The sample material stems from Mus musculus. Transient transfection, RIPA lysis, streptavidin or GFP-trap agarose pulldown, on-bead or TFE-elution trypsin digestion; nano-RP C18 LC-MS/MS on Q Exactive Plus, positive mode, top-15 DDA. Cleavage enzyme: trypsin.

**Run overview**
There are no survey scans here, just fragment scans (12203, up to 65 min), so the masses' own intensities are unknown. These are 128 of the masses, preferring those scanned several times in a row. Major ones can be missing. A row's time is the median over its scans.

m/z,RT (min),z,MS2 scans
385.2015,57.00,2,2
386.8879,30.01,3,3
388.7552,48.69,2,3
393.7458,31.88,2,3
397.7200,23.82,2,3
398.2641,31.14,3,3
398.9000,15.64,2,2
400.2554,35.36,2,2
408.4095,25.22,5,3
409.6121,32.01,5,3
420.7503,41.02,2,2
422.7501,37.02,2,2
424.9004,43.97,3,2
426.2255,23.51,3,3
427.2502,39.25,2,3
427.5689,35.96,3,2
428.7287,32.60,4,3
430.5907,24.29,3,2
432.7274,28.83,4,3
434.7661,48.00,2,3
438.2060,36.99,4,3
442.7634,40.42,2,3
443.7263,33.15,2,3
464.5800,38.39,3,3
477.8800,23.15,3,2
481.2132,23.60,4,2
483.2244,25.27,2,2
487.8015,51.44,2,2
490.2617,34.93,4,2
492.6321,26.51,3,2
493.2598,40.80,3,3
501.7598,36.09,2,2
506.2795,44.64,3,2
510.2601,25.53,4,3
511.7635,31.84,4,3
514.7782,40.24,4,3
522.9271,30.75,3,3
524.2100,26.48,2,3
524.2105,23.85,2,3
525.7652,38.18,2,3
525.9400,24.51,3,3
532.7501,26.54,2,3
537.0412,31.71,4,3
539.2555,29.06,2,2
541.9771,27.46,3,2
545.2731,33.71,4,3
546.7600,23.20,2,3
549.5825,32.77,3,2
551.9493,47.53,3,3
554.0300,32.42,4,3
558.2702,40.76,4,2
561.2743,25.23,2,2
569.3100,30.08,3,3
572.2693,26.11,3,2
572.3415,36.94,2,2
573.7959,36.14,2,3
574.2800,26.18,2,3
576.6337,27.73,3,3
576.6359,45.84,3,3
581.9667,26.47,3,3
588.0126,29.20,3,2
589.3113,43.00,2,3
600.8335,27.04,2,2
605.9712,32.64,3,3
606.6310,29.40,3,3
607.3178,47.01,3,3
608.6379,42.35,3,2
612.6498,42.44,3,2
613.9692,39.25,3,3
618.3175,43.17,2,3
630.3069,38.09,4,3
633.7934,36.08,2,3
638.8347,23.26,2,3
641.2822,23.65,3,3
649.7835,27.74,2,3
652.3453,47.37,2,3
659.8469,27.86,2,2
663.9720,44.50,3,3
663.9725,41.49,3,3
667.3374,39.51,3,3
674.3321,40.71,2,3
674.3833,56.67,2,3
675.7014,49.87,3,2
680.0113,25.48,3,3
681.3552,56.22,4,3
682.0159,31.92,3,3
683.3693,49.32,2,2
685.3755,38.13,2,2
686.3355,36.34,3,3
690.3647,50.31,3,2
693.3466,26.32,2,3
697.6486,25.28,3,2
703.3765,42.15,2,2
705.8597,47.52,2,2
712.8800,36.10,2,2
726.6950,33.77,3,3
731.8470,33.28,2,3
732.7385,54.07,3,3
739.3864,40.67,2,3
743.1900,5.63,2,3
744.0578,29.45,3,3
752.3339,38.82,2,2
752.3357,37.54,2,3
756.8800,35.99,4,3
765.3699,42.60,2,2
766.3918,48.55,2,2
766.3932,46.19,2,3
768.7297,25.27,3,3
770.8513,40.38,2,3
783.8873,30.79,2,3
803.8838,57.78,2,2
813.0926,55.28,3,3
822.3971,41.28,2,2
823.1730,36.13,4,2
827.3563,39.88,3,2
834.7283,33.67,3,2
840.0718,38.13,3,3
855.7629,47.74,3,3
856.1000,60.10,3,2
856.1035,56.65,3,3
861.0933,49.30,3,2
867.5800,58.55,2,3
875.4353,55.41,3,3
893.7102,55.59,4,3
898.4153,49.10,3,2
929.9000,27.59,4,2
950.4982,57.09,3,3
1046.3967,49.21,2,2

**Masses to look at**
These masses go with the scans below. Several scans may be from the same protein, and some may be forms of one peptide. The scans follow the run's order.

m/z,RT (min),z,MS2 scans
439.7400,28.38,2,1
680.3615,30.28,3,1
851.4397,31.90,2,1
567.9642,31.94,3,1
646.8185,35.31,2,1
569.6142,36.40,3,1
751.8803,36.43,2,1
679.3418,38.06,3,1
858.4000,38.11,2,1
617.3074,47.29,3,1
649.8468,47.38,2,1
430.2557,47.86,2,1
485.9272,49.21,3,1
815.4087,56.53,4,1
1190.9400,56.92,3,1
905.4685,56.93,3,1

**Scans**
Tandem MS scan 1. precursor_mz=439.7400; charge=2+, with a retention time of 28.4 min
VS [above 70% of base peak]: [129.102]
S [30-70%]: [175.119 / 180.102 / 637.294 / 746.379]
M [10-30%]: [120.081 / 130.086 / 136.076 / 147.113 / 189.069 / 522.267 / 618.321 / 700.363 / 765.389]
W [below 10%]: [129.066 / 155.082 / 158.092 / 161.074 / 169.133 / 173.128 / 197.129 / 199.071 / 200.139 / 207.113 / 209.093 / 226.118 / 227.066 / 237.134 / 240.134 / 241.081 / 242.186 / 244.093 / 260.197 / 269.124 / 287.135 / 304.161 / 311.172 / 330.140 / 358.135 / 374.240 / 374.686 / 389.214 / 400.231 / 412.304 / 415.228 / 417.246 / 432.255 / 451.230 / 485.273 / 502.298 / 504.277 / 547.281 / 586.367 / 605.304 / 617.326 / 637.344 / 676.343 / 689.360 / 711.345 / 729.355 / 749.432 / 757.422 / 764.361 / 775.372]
Identified fragments: 175.119 y1 +R, 304.161 y2 +E, 451.230 y3 +F, 522.267 y4 +A, 637.294 y5 +D, 765.389 y6 +K, 242.186 b2 +IK, 158.092 y1-NH3, 287.135 y2-NH3, 374.686 y6-NH3²⁺, 120.081 immonium F
Leading candidate: IKDAFER, confident, 99%

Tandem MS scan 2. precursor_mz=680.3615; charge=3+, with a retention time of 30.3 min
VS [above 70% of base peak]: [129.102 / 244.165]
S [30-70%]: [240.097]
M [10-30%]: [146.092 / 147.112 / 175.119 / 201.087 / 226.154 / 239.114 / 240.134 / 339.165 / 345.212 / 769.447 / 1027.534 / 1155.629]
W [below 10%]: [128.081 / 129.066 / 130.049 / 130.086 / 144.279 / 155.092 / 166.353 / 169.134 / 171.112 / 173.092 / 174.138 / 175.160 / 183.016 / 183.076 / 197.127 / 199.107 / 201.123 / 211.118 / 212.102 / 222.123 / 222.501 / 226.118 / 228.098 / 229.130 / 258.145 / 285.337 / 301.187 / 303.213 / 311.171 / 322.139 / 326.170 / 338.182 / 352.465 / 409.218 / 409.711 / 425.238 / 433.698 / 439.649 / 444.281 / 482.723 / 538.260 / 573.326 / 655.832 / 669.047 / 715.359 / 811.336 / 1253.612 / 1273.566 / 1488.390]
Identified fragments: 147.112 y1 +K, 244.165 y2 +P, 345.212 y3 +T, 444.281 y4 +V, 573.326 y5 +E, 769.447 y7 +PV, 1027.534 y9 +EE, 1155.629 y10 +K, 129.102 y1-H2O, 130.086 y1-NH3, 226.154 y2-H2O, 239.114 b2-H2O, 240.097 b2-NH3, 338.182 b3-H2O, 339.165 b3-NH3, 409.218 b4-H2O, 538.260 b5-H2O, 1253.612 b11-NH3, 229.130 a2, 169.134 int(PV-CO), 171.112 int(VA), 173.092 int(AE-CO), 183.076 int(AE-H2O), 197.127 int(PV), 199.107 int(TP), 201.087 int(AE), 201.123 int(VT), 240.134 int(EK-H2O), 258.145 int(EK), 326.170 int(EPV), 425.238 int(PVEV)
Leading candidate: QQVAEAEKKEEPVEVTPK, fairly confident, 90%

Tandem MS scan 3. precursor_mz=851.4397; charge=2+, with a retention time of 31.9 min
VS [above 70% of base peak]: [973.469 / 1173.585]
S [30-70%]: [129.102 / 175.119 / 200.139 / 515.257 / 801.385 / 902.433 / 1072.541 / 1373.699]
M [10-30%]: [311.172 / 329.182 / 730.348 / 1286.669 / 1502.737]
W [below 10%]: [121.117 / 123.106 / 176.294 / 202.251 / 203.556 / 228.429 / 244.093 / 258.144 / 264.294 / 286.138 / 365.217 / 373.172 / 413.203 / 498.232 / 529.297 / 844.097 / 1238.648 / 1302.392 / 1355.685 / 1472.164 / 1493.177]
Identified fragments: 175.119 y1 +R, 515.257 y5, 730.348 y7 +SQ, 801.385 y8 +A, 902.433 y9 +T, 973.469 y10 +A, 1072.541 y11 +V, 1173.585 y12 +T, 1286.669 y13 +L, 1373.699 y14 +S, 1502.737 y15 +E, 200.139 b2 +AK, 329.182 b3 +E, 529.297 b5 +SL, 498.232 y5-NH3, 1355.685 y14-H2O, 311.172 b3-H2O, 244.093 int(GAD), 258.144 int(KE)
Leading candidate: AKESLTVATASQPGADR, confident, 99%

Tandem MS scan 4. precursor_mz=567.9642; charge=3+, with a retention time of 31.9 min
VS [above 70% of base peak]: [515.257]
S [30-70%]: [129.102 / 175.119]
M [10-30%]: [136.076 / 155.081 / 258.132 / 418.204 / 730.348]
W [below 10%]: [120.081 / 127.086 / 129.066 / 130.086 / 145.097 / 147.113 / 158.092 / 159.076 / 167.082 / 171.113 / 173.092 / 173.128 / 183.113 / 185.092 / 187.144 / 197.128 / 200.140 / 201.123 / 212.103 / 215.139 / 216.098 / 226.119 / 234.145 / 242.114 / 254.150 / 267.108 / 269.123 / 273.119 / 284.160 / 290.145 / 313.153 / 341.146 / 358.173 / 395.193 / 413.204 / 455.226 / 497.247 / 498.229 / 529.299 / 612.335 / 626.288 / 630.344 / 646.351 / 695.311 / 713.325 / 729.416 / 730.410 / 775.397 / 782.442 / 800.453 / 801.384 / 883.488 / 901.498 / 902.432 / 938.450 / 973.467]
The same neutral mass as scan 3, in a different charge state and at about the same time. Recurring here: that scan's b2, b5, y1, y5, y7, y8, y9 and y10.
Identified fragments: 175.119 y1 +R, 290.145 y2 +D, 418.204 y4 +GA, 515.257 y5 +P, 258.132 y5²⁺, 730.348 y7 +SQ, 801.384 y8 +A, 902.432 y9 +T, 973.467 y10 +A, 200.140 b2 +AK, 529.299 b5 +ESL, 630.344 b6 +T, 729.416 b7 +V, 800.453 b8 +A, 901.498 b9 +T, 158.092 y1-NH3, 273.119 y2-NH3, 497.247 y5-H2O, 498.229 y5-NH3, 626.288 y6-NH3, 313.153 y6-H2O²⁺, 713.325 y7-NH3, 183.113 b2-NH3, 612.335 b6-H2O, 782.442 b8-H2O, 883.488 b9-H2O, 127.086 int(PG-CO), 129.066 int(GA), 145.097 int(AT-CO), 155.081 int(PG), 159.076 int(AS), 171.113 int(VA), 173.092 int(AT), 173.128 int(SL-CO), 187.144 int(LT-CO), 197.128 int(LT-H2O), 201.123 int(SL), 215.139 int(LT), 216.098 int(SQ), 226.119 int(QP), 341.146 int(PGAD)
Leading candidate: AKESLTVATASQPGADR, confident, 98%

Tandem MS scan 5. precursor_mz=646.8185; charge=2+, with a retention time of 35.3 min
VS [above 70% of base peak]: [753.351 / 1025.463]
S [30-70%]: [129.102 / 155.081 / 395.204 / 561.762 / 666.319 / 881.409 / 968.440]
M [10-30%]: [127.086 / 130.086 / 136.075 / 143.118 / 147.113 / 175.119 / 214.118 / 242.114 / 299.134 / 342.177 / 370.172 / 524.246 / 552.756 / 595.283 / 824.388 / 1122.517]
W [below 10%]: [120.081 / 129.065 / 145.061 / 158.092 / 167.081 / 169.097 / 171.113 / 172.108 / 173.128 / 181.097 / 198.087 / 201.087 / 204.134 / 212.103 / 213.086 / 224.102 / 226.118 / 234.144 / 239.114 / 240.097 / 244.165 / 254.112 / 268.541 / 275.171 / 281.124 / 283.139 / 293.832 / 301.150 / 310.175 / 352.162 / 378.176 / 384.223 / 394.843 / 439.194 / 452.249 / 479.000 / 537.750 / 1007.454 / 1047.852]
Identified fragments: 175.119 y1 +R, 395.204 y3 +GY, 524.246 y4 +E, 595.283 y5 +A, 666.319 y6 +A, 753.351 y7 +S, 824.388 y8 +A, 881.409 y9 +G, 968.440 y10 +S, 1025.463 y11 +G, 1122.517 y12 +P, 561.762 y12²⁺, 171.113 b2 +GL, 158.092 y1-NH3, 378.176 y3-NH3, 1007.454 y11-H2O, 552.756 y12-H2O²⁺, 143.118 a2, 127.086 int(PG-CO), 129.065 int(GA), 145.061 int(GS), 155.081 int(PG), 201.087 int(AE), 224.102 int(PGS-H2O), 242.114 int(PGS), 299.134 int(PGSG), 301.150 int(ASAA), 370.172 int(PGSGA), 136.075 immonium Y
Leading candidate: GLPGSGASAAEGYR, confident, 99%

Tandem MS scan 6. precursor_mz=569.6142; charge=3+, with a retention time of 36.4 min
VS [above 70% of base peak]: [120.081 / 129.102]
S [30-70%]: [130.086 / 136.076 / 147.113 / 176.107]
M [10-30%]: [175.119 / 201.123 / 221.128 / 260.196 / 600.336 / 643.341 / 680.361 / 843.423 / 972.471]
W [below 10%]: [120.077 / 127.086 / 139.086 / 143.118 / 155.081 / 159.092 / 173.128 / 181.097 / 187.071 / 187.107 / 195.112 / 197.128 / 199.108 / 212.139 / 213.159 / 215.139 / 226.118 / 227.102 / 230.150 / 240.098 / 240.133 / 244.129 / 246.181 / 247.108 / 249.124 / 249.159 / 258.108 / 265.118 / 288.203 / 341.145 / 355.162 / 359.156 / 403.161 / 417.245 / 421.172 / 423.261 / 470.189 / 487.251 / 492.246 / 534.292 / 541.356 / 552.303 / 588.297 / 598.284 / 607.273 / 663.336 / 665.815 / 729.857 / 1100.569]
Identified fragments: 147.113 y1 +K, 260.196 y2 +L, 423.261 y3 +Y, 552.303 y4 +E, 680.361 y5 +Q, 843.423 y6 +Y, 972.471 y7 +E, 1100.569 y8 +K, 665.815 y10²⁺ +DD, 729.857 y11²⁺ +K, 249.124 b2 +FT, 492.246 b4 +KD, 607.273 b5 +D, 129.102 y1-H2O, 130.086 y1-NH3, 534.292 y4-H2O, 663.336 y5-NH3, 221.128 a2, 212.139 int(TK-H2O), 230.150 int(TK), 240.098 int(QE-H2O), 244.129 int(KD), 258.108 int(QE), 359.156 int(KDD), 403.161 int(EYQ-H2O), 421.172 int(EYQ), 487.251 int(KDDK), 120.081 immonium F, 136.076 immonium Y
Leading candidate: FTKDDKEYQEYLK, confident, 99%

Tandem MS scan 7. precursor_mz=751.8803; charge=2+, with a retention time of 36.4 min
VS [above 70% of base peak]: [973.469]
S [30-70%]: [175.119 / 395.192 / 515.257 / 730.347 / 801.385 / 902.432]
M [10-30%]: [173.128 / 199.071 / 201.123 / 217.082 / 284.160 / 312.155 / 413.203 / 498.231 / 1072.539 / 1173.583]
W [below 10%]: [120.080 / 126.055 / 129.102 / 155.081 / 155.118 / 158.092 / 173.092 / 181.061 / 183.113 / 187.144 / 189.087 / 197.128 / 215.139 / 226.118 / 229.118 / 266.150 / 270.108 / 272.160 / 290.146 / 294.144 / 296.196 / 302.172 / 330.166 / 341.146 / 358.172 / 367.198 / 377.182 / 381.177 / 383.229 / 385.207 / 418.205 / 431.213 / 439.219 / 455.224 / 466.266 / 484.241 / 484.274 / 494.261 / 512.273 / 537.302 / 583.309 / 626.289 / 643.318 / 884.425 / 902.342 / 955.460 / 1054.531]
Against scan 3, this peptide measures about 199.12 Da lighter. The peaks in common include that scan's y1, y5, y7, y8, y9, y10, y11 and y12.
Identified fragments: 175.119 y1 +R, 290.146 y2 +D, 418.205 y4 +GA, 515.257 y5 +P, 643.318 y6 +Q, 730.347 y7 +S, 801.385 y8 +A, 902.432 y9 +T, 973.469 y10 +A, 1072.539 y11 +V, 1173.583 y12 +T, 217.082 b2 +ES, 330.166 b3 +L, 431.213 b4 +T, 158.092 y1-NH3, 498.231 y5-NH3, 626.289 y6-NH3, 884.425 y9-H2O, 955.460 y10-H2O, 1054.531 y11-H2O, 199.071 b2-H2O, 312.155 b3-H2O, 413.203 b4-H2O, 512.273 b5-H2O, 583.309 b6-H2O, 189.087 a2, 302.172 a3, 155.081 int(PG), 173.092 int(AT), 173.128 int(SL-CO), 183.113 int(SL-H2O), 187.144 int(LT-CO), 197.128 int(LT-H2O), 201.123 int(SL), 215.139 int(LT), 226.118 int(QP), 272.160 int(TVA), 341.146 int(PGAD)
Leading candidate: ESLTVATASQPGADR, fairly confident, 90%

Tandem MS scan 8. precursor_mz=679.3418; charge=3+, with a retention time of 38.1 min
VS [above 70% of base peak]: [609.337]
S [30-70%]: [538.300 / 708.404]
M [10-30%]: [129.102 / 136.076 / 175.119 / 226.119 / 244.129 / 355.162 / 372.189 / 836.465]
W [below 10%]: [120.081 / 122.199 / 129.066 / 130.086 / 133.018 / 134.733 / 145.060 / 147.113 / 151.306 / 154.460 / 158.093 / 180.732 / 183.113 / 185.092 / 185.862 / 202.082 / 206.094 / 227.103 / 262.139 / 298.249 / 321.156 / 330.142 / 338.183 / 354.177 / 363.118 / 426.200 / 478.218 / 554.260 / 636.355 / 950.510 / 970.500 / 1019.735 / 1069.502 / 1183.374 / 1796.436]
Identified fragments: 175.119 y1 +R, 338.183 y2 +Y, 538.300 y4 +SL, 609.337 y5 +A, 708.404 y6 +V, 836.465 y7 +Q, 950.510 y8 +N, 244.129 b2 +DK, 372.189 b3 +Q, 158.093 y1-NH3, 321.156 y2-NH3, 226.119 b2-H2O, 227.103 b2-NH3, 354.177 b3-H2O, 355.162 b3-NH3, 202.082 int(SN), 330.142 int(SNQ), 426.200 int(PEQA), 136.076 immonium Y
Leading candidate: DKQPEQATTSNQVASLYR, confident, 99%

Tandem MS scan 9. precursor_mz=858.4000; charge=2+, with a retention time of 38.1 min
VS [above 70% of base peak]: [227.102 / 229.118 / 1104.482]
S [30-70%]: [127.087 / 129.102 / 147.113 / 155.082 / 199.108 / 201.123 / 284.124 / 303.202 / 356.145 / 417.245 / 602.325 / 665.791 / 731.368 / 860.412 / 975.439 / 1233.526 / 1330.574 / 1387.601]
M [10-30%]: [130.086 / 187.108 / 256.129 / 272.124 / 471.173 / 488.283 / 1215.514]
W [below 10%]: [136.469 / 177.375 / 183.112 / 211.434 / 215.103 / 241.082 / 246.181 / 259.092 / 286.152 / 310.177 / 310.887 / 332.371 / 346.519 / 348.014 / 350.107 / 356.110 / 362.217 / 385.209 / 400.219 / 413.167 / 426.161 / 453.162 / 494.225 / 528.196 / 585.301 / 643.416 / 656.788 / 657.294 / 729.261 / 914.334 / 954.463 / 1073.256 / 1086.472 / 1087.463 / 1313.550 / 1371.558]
Identified fragments: 147.113 y1 +K, 246.181 y2 +V, 303.202 y3 +G, 417.245 y4 +N, 488.283 y5 +A, 602.325 y6 +N, 731.368 y7 +E, 860.412 y8 +E, 975.439 y9 +D, 1104.482 y10 +E, 1233.526 y11 +E, 1330.574 y12 +P, 665.791 y12²⁺, 1387.601 y13 +G, 229.118 b2 +LD, 385.209 b4 +VG, 129.102 y1-H2O, 130.086 y1-NH3, 400.219 y4-NH3, 585.301 y6-NH3, 1086.472 y10-H2O, 1087.463 y10-NH3, 1215.514 y11-H2O, 1313.550 y12-NH3, 656.788 y12-H2O²⁺, 310.177 b3-H2O, 201.123 a2, 127.087 int(GP-CO), 155.082 int(GP), 187.108 int(DV-CO), 199.108 int(PE-CO), 215.103 int(DV), 227.102 int(PE), 241.082 int(EE-H2O), 259.092 int(EE), 272.124 int(DVG), 284.124 int(GPE), 356.145 int(PEE), 413.167 int(GPEE), 471.173 int(PEED), 729.261 int(PEEDEE), 657.294 y12-H2O²⁺ 13C
Leading candidate: LDVGPEEDEENANGVK selected as M+1, confident, 99%

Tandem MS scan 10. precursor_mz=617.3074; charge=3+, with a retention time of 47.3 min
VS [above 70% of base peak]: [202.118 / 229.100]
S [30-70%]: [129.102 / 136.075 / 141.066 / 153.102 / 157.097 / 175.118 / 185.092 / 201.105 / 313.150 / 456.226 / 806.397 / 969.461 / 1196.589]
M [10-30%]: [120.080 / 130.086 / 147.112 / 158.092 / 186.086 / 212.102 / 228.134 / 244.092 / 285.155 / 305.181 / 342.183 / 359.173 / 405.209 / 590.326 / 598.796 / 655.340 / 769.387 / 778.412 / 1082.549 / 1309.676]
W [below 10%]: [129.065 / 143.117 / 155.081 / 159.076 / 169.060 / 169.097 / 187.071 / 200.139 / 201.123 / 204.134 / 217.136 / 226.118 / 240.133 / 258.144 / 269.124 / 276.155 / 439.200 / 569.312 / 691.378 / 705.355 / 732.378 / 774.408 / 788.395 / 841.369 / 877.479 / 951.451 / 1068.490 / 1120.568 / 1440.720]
Identified fragments: none
Leading candidate: no peptide assigned

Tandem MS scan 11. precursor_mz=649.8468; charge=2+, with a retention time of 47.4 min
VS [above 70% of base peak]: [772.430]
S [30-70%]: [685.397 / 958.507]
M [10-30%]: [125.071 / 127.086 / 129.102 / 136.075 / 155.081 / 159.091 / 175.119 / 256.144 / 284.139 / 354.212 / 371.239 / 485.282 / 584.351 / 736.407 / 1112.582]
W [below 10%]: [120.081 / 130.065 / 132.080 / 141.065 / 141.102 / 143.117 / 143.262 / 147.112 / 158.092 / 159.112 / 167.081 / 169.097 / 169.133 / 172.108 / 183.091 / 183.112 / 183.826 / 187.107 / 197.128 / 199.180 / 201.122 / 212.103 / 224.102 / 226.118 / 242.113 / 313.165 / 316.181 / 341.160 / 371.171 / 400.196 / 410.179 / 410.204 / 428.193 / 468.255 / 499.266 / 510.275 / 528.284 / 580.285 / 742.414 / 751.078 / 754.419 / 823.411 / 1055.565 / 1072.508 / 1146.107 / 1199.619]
Identified fragments: 175.119 y1 +R, 371.239 y3 +PV, 485.282 y4 +N, 584.351 y5 +V, 685.397 y6 +T, 772.430 y7 +S, 958.507 y8 +W, 1055.565 y9 +P, 528.284 y9²⁺, 1112.582 y10 +G, 1199.619 y11 +S, 187.107 b2 +VS, 158.092 y1-NH3, 354.212 y3-NH3, 468.255 y4-NH3, 754.419 y7-H2O, 169.097 b2-H2O, 226.118 b3-H2O, 159.112 a2, 127.086 int(GP-CO), 155.081 int(GP), 169.133 int(PV-CO), 183.112 int(TV-H2O), 197.128 int(PV), 201.122 int(TV), 212.103 int(NP), 224.102 int(SGP-H2O), 242.113 int(SGP), 256.144 int(PW-CO), 284.139 int(PW), 341.160 int(GPW), 371.171 int(PWS), 428.193 int(SGPW), 159.091 immonium W
Leading candidate: VSGPWSTVNPVR, confident, 99%

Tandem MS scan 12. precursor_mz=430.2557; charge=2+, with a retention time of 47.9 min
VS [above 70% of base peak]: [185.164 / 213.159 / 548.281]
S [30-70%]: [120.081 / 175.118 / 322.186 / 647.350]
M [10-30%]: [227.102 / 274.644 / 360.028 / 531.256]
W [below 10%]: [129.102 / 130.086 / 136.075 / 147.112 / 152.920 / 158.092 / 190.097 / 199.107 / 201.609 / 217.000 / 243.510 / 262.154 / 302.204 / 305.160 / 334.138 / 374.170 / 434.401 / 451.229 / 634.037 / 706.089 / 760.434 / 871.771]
Identified fragments: 175.118 y1 +R, 322.186 y2 +F, 451.229 y3 +E, 548.281 y4 +P, 274.644 y4²⁺, 647.350 y5 +V, 760.434 y6 +L, 213.159 b2 +VL, 158.092 y1-NH3, 305.160 y2-NH3, 531.256 y4-NH3, 185.164 a2, 199.107 int(PE-CO), 227.102 int(PE), 374.170 int(PEF), 120.081 immonium F
Leading candidate: VLVPEFR, confident, 99%

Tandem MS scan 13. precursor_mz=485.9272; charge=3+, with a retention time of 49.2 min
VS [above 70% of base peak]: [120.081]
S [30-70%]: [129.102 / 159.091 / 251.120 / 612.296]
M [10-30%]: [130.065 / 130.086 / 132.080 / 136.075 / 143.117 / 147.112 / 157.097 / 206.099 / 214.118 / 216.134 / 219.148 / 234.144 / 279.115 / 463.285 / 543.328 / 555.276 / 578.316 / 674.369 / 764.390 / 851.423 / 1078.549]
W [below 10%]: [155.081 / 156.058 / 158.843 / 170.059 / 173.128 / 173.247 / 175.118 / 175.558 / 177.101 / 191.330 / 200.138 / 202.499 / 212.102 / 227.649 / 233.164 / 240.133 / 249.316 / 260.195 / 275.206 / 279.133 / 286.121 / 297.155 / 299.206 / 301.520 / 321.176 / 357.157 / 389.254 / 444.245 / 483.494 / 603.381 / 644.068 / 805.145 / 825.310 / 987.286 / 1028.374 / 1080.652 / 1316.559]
Identified fragments: 147.112 y1 +K, 234.144 y2 +S, 321.176 y3 +S, 555.276 y5 +FS, 612.296 y6 +G, 389.254 b3 +KFL, 543.328 b5 +PG, 674.369 b6 +M, 129.102 y1-H2O, 130.086 y1-NH3, 216.134 y2-H2O, 764.390 y8-H2O, 286.121 int(PGM), 357.157 int(PGMA), 120.081 immonium F
Leading candidate: KFLPGMAVGFSSSK, confident, 99%
Likely co-fragmented peptide: MFVGGLSWDTSKK (3+), giving 275.206 y2, 279.115 b2, 463.285 y4, 578.316 y5, 851.423 y7, 1078.549 y10

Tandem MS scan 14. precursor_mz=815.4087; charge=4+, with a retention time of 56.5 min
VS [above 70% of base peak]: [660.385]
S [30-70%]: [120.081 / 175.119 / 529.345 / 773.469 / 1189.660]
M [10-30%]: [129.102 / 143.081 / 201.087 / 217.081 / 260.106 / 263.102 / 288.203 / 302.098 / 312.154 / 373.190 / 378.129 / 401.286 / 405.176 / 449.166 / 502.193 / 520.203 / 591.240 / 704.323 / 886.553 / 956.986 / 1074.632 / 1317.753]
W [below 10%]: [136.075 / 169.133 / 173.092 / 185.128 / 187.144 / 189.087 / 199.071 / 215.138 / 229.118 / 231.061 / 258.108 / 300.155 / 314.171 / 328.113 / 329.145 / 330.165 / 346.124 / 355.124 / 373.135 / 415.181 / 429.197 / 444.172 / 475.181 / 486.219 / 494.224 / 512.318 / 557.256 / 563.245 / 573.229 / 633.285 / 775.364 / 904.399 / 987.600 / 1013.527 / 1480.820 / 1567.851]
Identified fragments: 175.119 y1 +R, 288.203 y2 +L, 401.286 y3 +L, 529.345 y4 +Q, 660.385 y5 +M, 773.469 y6 +I, 886.553 y7 +L, 987.600 y8 +T, 1074.632 y9 +S, 1189.660 y10 +D, 1317.753 y11 +K, 1480.820 y12 +Y, 1567.851 y13 +S, 956.986 y16²⁺ +SEE, 1013.527 y17²⁺ +L, 143.081 b2 +AA, 405.176 b4 +FD, 520.203 b5 +D, 591.240 b6 +A, 704.323 b7 +I, 775.364 b8 +A, 904.399 b9 +E, 512.318 y4-NH3, 502.193 b5-H2O, 573.229 b6-H2O, 563.245 a6, 173.092 int(AE-CO), 185.128 int(AI), 187.144 int(TL-CO), 189.087 int(ST), 199.071 int(DT-H2O), 201.087 int(AE), 215.138 int(TL), 217.081 int(DT), 229.118 int(LD), 231.061 int(DD), 260.106 int(MQ), 263.102 int(FD), 300.155 int(DAI), 302.098 int(DDA), 312.154 int(LDT-H2O), 314.171 int(IAE), 328.113 int(SEE-H2O), 330.165 int(LDT), 346.124 int(SEE), 373.190 int(IMQ), 378.129 int(FDD), 415.181 int(DDAI), 429.197 int(AELD), 449.166 int(AFDD), 494.224 int(SYKD), 120.081 immonium F, 136.075 immonium Y
Leading candidate: AAFDDAIAELDTLSEESYKDSTLIMQLLR, confident, 99%

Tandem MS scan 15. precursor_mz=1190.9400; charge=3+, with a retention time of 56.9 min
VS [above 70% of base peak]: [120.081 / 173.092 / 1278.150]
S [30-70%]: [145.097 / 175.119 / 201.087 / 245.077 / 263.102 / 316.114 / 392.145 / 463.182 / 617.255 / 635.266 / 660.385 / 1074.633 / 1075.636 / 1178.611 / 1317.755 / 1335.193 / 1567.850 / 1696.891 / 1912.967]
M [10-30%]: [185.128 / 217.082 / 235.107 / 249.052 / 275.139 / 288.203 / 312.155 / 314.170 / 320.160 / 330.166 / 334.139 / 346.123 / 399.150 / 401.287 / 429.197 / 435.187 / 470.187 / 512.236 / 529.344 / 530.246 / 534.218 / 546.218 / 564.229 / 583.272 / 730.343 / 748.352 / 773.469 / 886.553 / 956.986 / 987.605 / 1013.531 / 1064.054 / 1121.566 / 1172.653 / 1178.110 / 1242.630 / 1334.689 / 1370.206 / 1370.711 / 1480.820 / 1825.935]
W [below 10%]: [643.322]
Against scan 14, this peptide measures about 312.19 Da heavier. The peaks in common include that scan's y7, y8, y9, y11, y12, y13, y16²⁺ and y17²⁺.
Identified fragments: 175.119 y1 +R, 288.203 y2 +L, 401.287 y3 +L, 529.344 y4 +Q, 660.385 y5 +M, 773.469 y6 +I, 886.553 y7 +L, 987.605 y8 +T, 1074.633 y9 +S, 1317.755 y11 +KD, 1480.820 y12 +Y, 1567.850 y13 +S, 1696.891 y14 +E, 1825.935 y15 +E, 1912.967 y16 +S, 956.986 y16²⁺, 1013.531 y17²⁺ +L, 1064.054 y18²⁺ +T, 1121.566 y19²⁺ +D, 1178.110 y20²⁺ +L, 1242.630 y21²⁺ +E, 1278.150 y22²⁺ +A, 1334.689 y23²⁺ +I, 1370.206 y24²⁺ +A, 185.128 b2 +LA, 173.092 int(AE-CO), 201.087 int(AE), 217.082 int(DT), 235.107 int(FD-CO), 263.102 int(FD), 312.155 int(LDT-H2O), 314.170 int(IAE), 330.166 int(LDT), 334.139 int(AFD), 346.123 int(SEE), 429.197 int(AELD), 120.081 immonium F, 1075.636 y9 13C, 1178.611 y20²⁺ 13C, 1335.193 y23²⁺ 13C, 1370.711 y24²⁺ 13C
Leading candidate: LAKAAFDDAIAELDTLSEESYKDSTLIMQLLR, fairly confident, 90%

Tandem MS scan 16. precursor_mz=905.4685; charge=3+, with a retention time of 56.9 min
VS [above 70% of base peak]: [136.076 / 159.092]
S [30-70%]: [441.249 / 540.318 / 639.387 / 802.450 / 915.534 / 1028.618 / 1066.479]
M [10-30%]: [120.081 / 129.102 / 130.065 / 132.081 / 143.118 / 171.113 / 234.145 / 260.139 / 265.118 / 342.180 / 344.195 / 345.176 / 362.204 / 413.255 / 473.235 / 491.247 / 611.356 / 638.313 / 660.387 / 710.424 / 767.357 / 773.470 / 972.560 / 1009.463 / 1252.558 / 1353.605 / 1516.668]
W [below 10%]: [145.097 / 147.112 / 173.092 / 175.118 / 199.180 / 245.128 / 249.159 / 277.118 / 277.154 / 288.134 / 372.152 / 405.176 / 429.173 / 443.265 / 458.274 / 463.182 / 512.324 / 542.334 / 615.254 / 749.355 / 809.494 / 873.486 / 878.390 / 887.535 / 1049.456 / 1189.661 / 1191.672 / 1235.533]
Identified fragments: 147.112 y1 +K, 234.145 y2 +S, 362.204 y3 +Q, 491.247 y4 +E, 638.313 y5 +F, 767.357 y6 +E, 1009.463 y8 +NQ, 1066.479 y9 +G, 1252.558 y10 +W, 1353.605 y11 +T, 1516.668 y12 +Y, 171.113 b2 +VA, 611.356 b6, 710.424 b7 +V, 809.494 b8 +V, 972.560 b9 +Y, 129.102 y1-H2O, 344.195 y3-H2O, 345.176 y3-NH3, 173.092 y3-NH3²⁺, 473.235 y4-H2O, 878.390 y7-NH3, 1049.456 y9-NH3, 1235.533 y10-NH3, 143.118 a2, 245.128 int(PF), 249.159 int(YL-CO), 260.139 int(TW-CO), 265.118 int(YT), 277.118 int(EF), 277.154 int(YL), 288.134 int(TW), 342.180 int(PPF), 372.152 int(NQE), 405.176 int(QEF), 429.173 int(GNQE), 441.249 int(PPFV), 443.265 int(PFVV), 540.318 int(PPFVV), 542.334 int(PFVVV), 639.387 int(PPFVVV), 120.081 immonium F, 136.076 immonium Y, 159.092 immonium W
Leading candidate: VAPPFVVVYLIYTWGNQEFEQSK, confident, 99%

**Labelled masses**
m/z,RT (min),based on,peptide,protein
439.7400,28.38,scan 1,IKDAFER,Pgd
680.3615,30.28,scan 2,QQVAEAEKKEEPVEVTPK,Surf6
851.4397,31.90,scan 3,AKESLTVATASQPGADR,Rbbp6
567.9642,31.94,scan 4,AKESLTVATASQPGADR,Rbbp6
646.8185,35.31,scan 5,GLPGSGASAAEGYR,Rhox2a
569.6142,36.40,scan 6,FTKDDKEYQEYLK,Ramac
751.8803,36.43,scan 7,ESLTVATASQPGADR,Rbbp6
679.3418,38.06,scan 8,DKQPEQATTSNQVASLYR,Lig1
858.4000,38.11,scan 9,LDVGPEEDEENANGVK selected as M+1,Rhox2a
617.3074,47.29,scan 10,unlabelled,-
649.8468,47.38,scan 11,VSGPWSTVNPVR,Rhox2a
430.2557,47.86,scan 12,VLVPEFR,Rhox2a
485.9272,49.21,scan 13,KFLPGMAVGFSSSK,Srm
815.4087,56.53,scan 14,AAFDDAIAELDTLSEESYKDSTLIMQLLR,Ywhae
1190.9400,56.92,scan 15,LAKAAFDDAIAELDTLSEESYKDSTLIMQLLR,Ywhae
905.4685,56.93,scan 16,VAPPFVVVYLIYTWGNQEFEQSK,Uqcrq

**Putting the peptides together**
- Scans 3, 4 and 7: 2 peptides of E3 ubiquitin-protein ligase RBBP6 (Rbbp6, P97868). These scans cover residues 1673-1689 of its 1790 residues.
- Scans 5, 9, 11 and 12: 4 peptides of Reproductive homeobox 2A (Rhox2a, Q9D4Y3). These scans cover residues 10-25, 44-57 and 112-130 of its 191 residues.
- Scans 14 and 15: 2 peptides of 14-3-3 protein epsilon (Ywhae, P62259). These scans cover residues 194-225 of its 255 residues.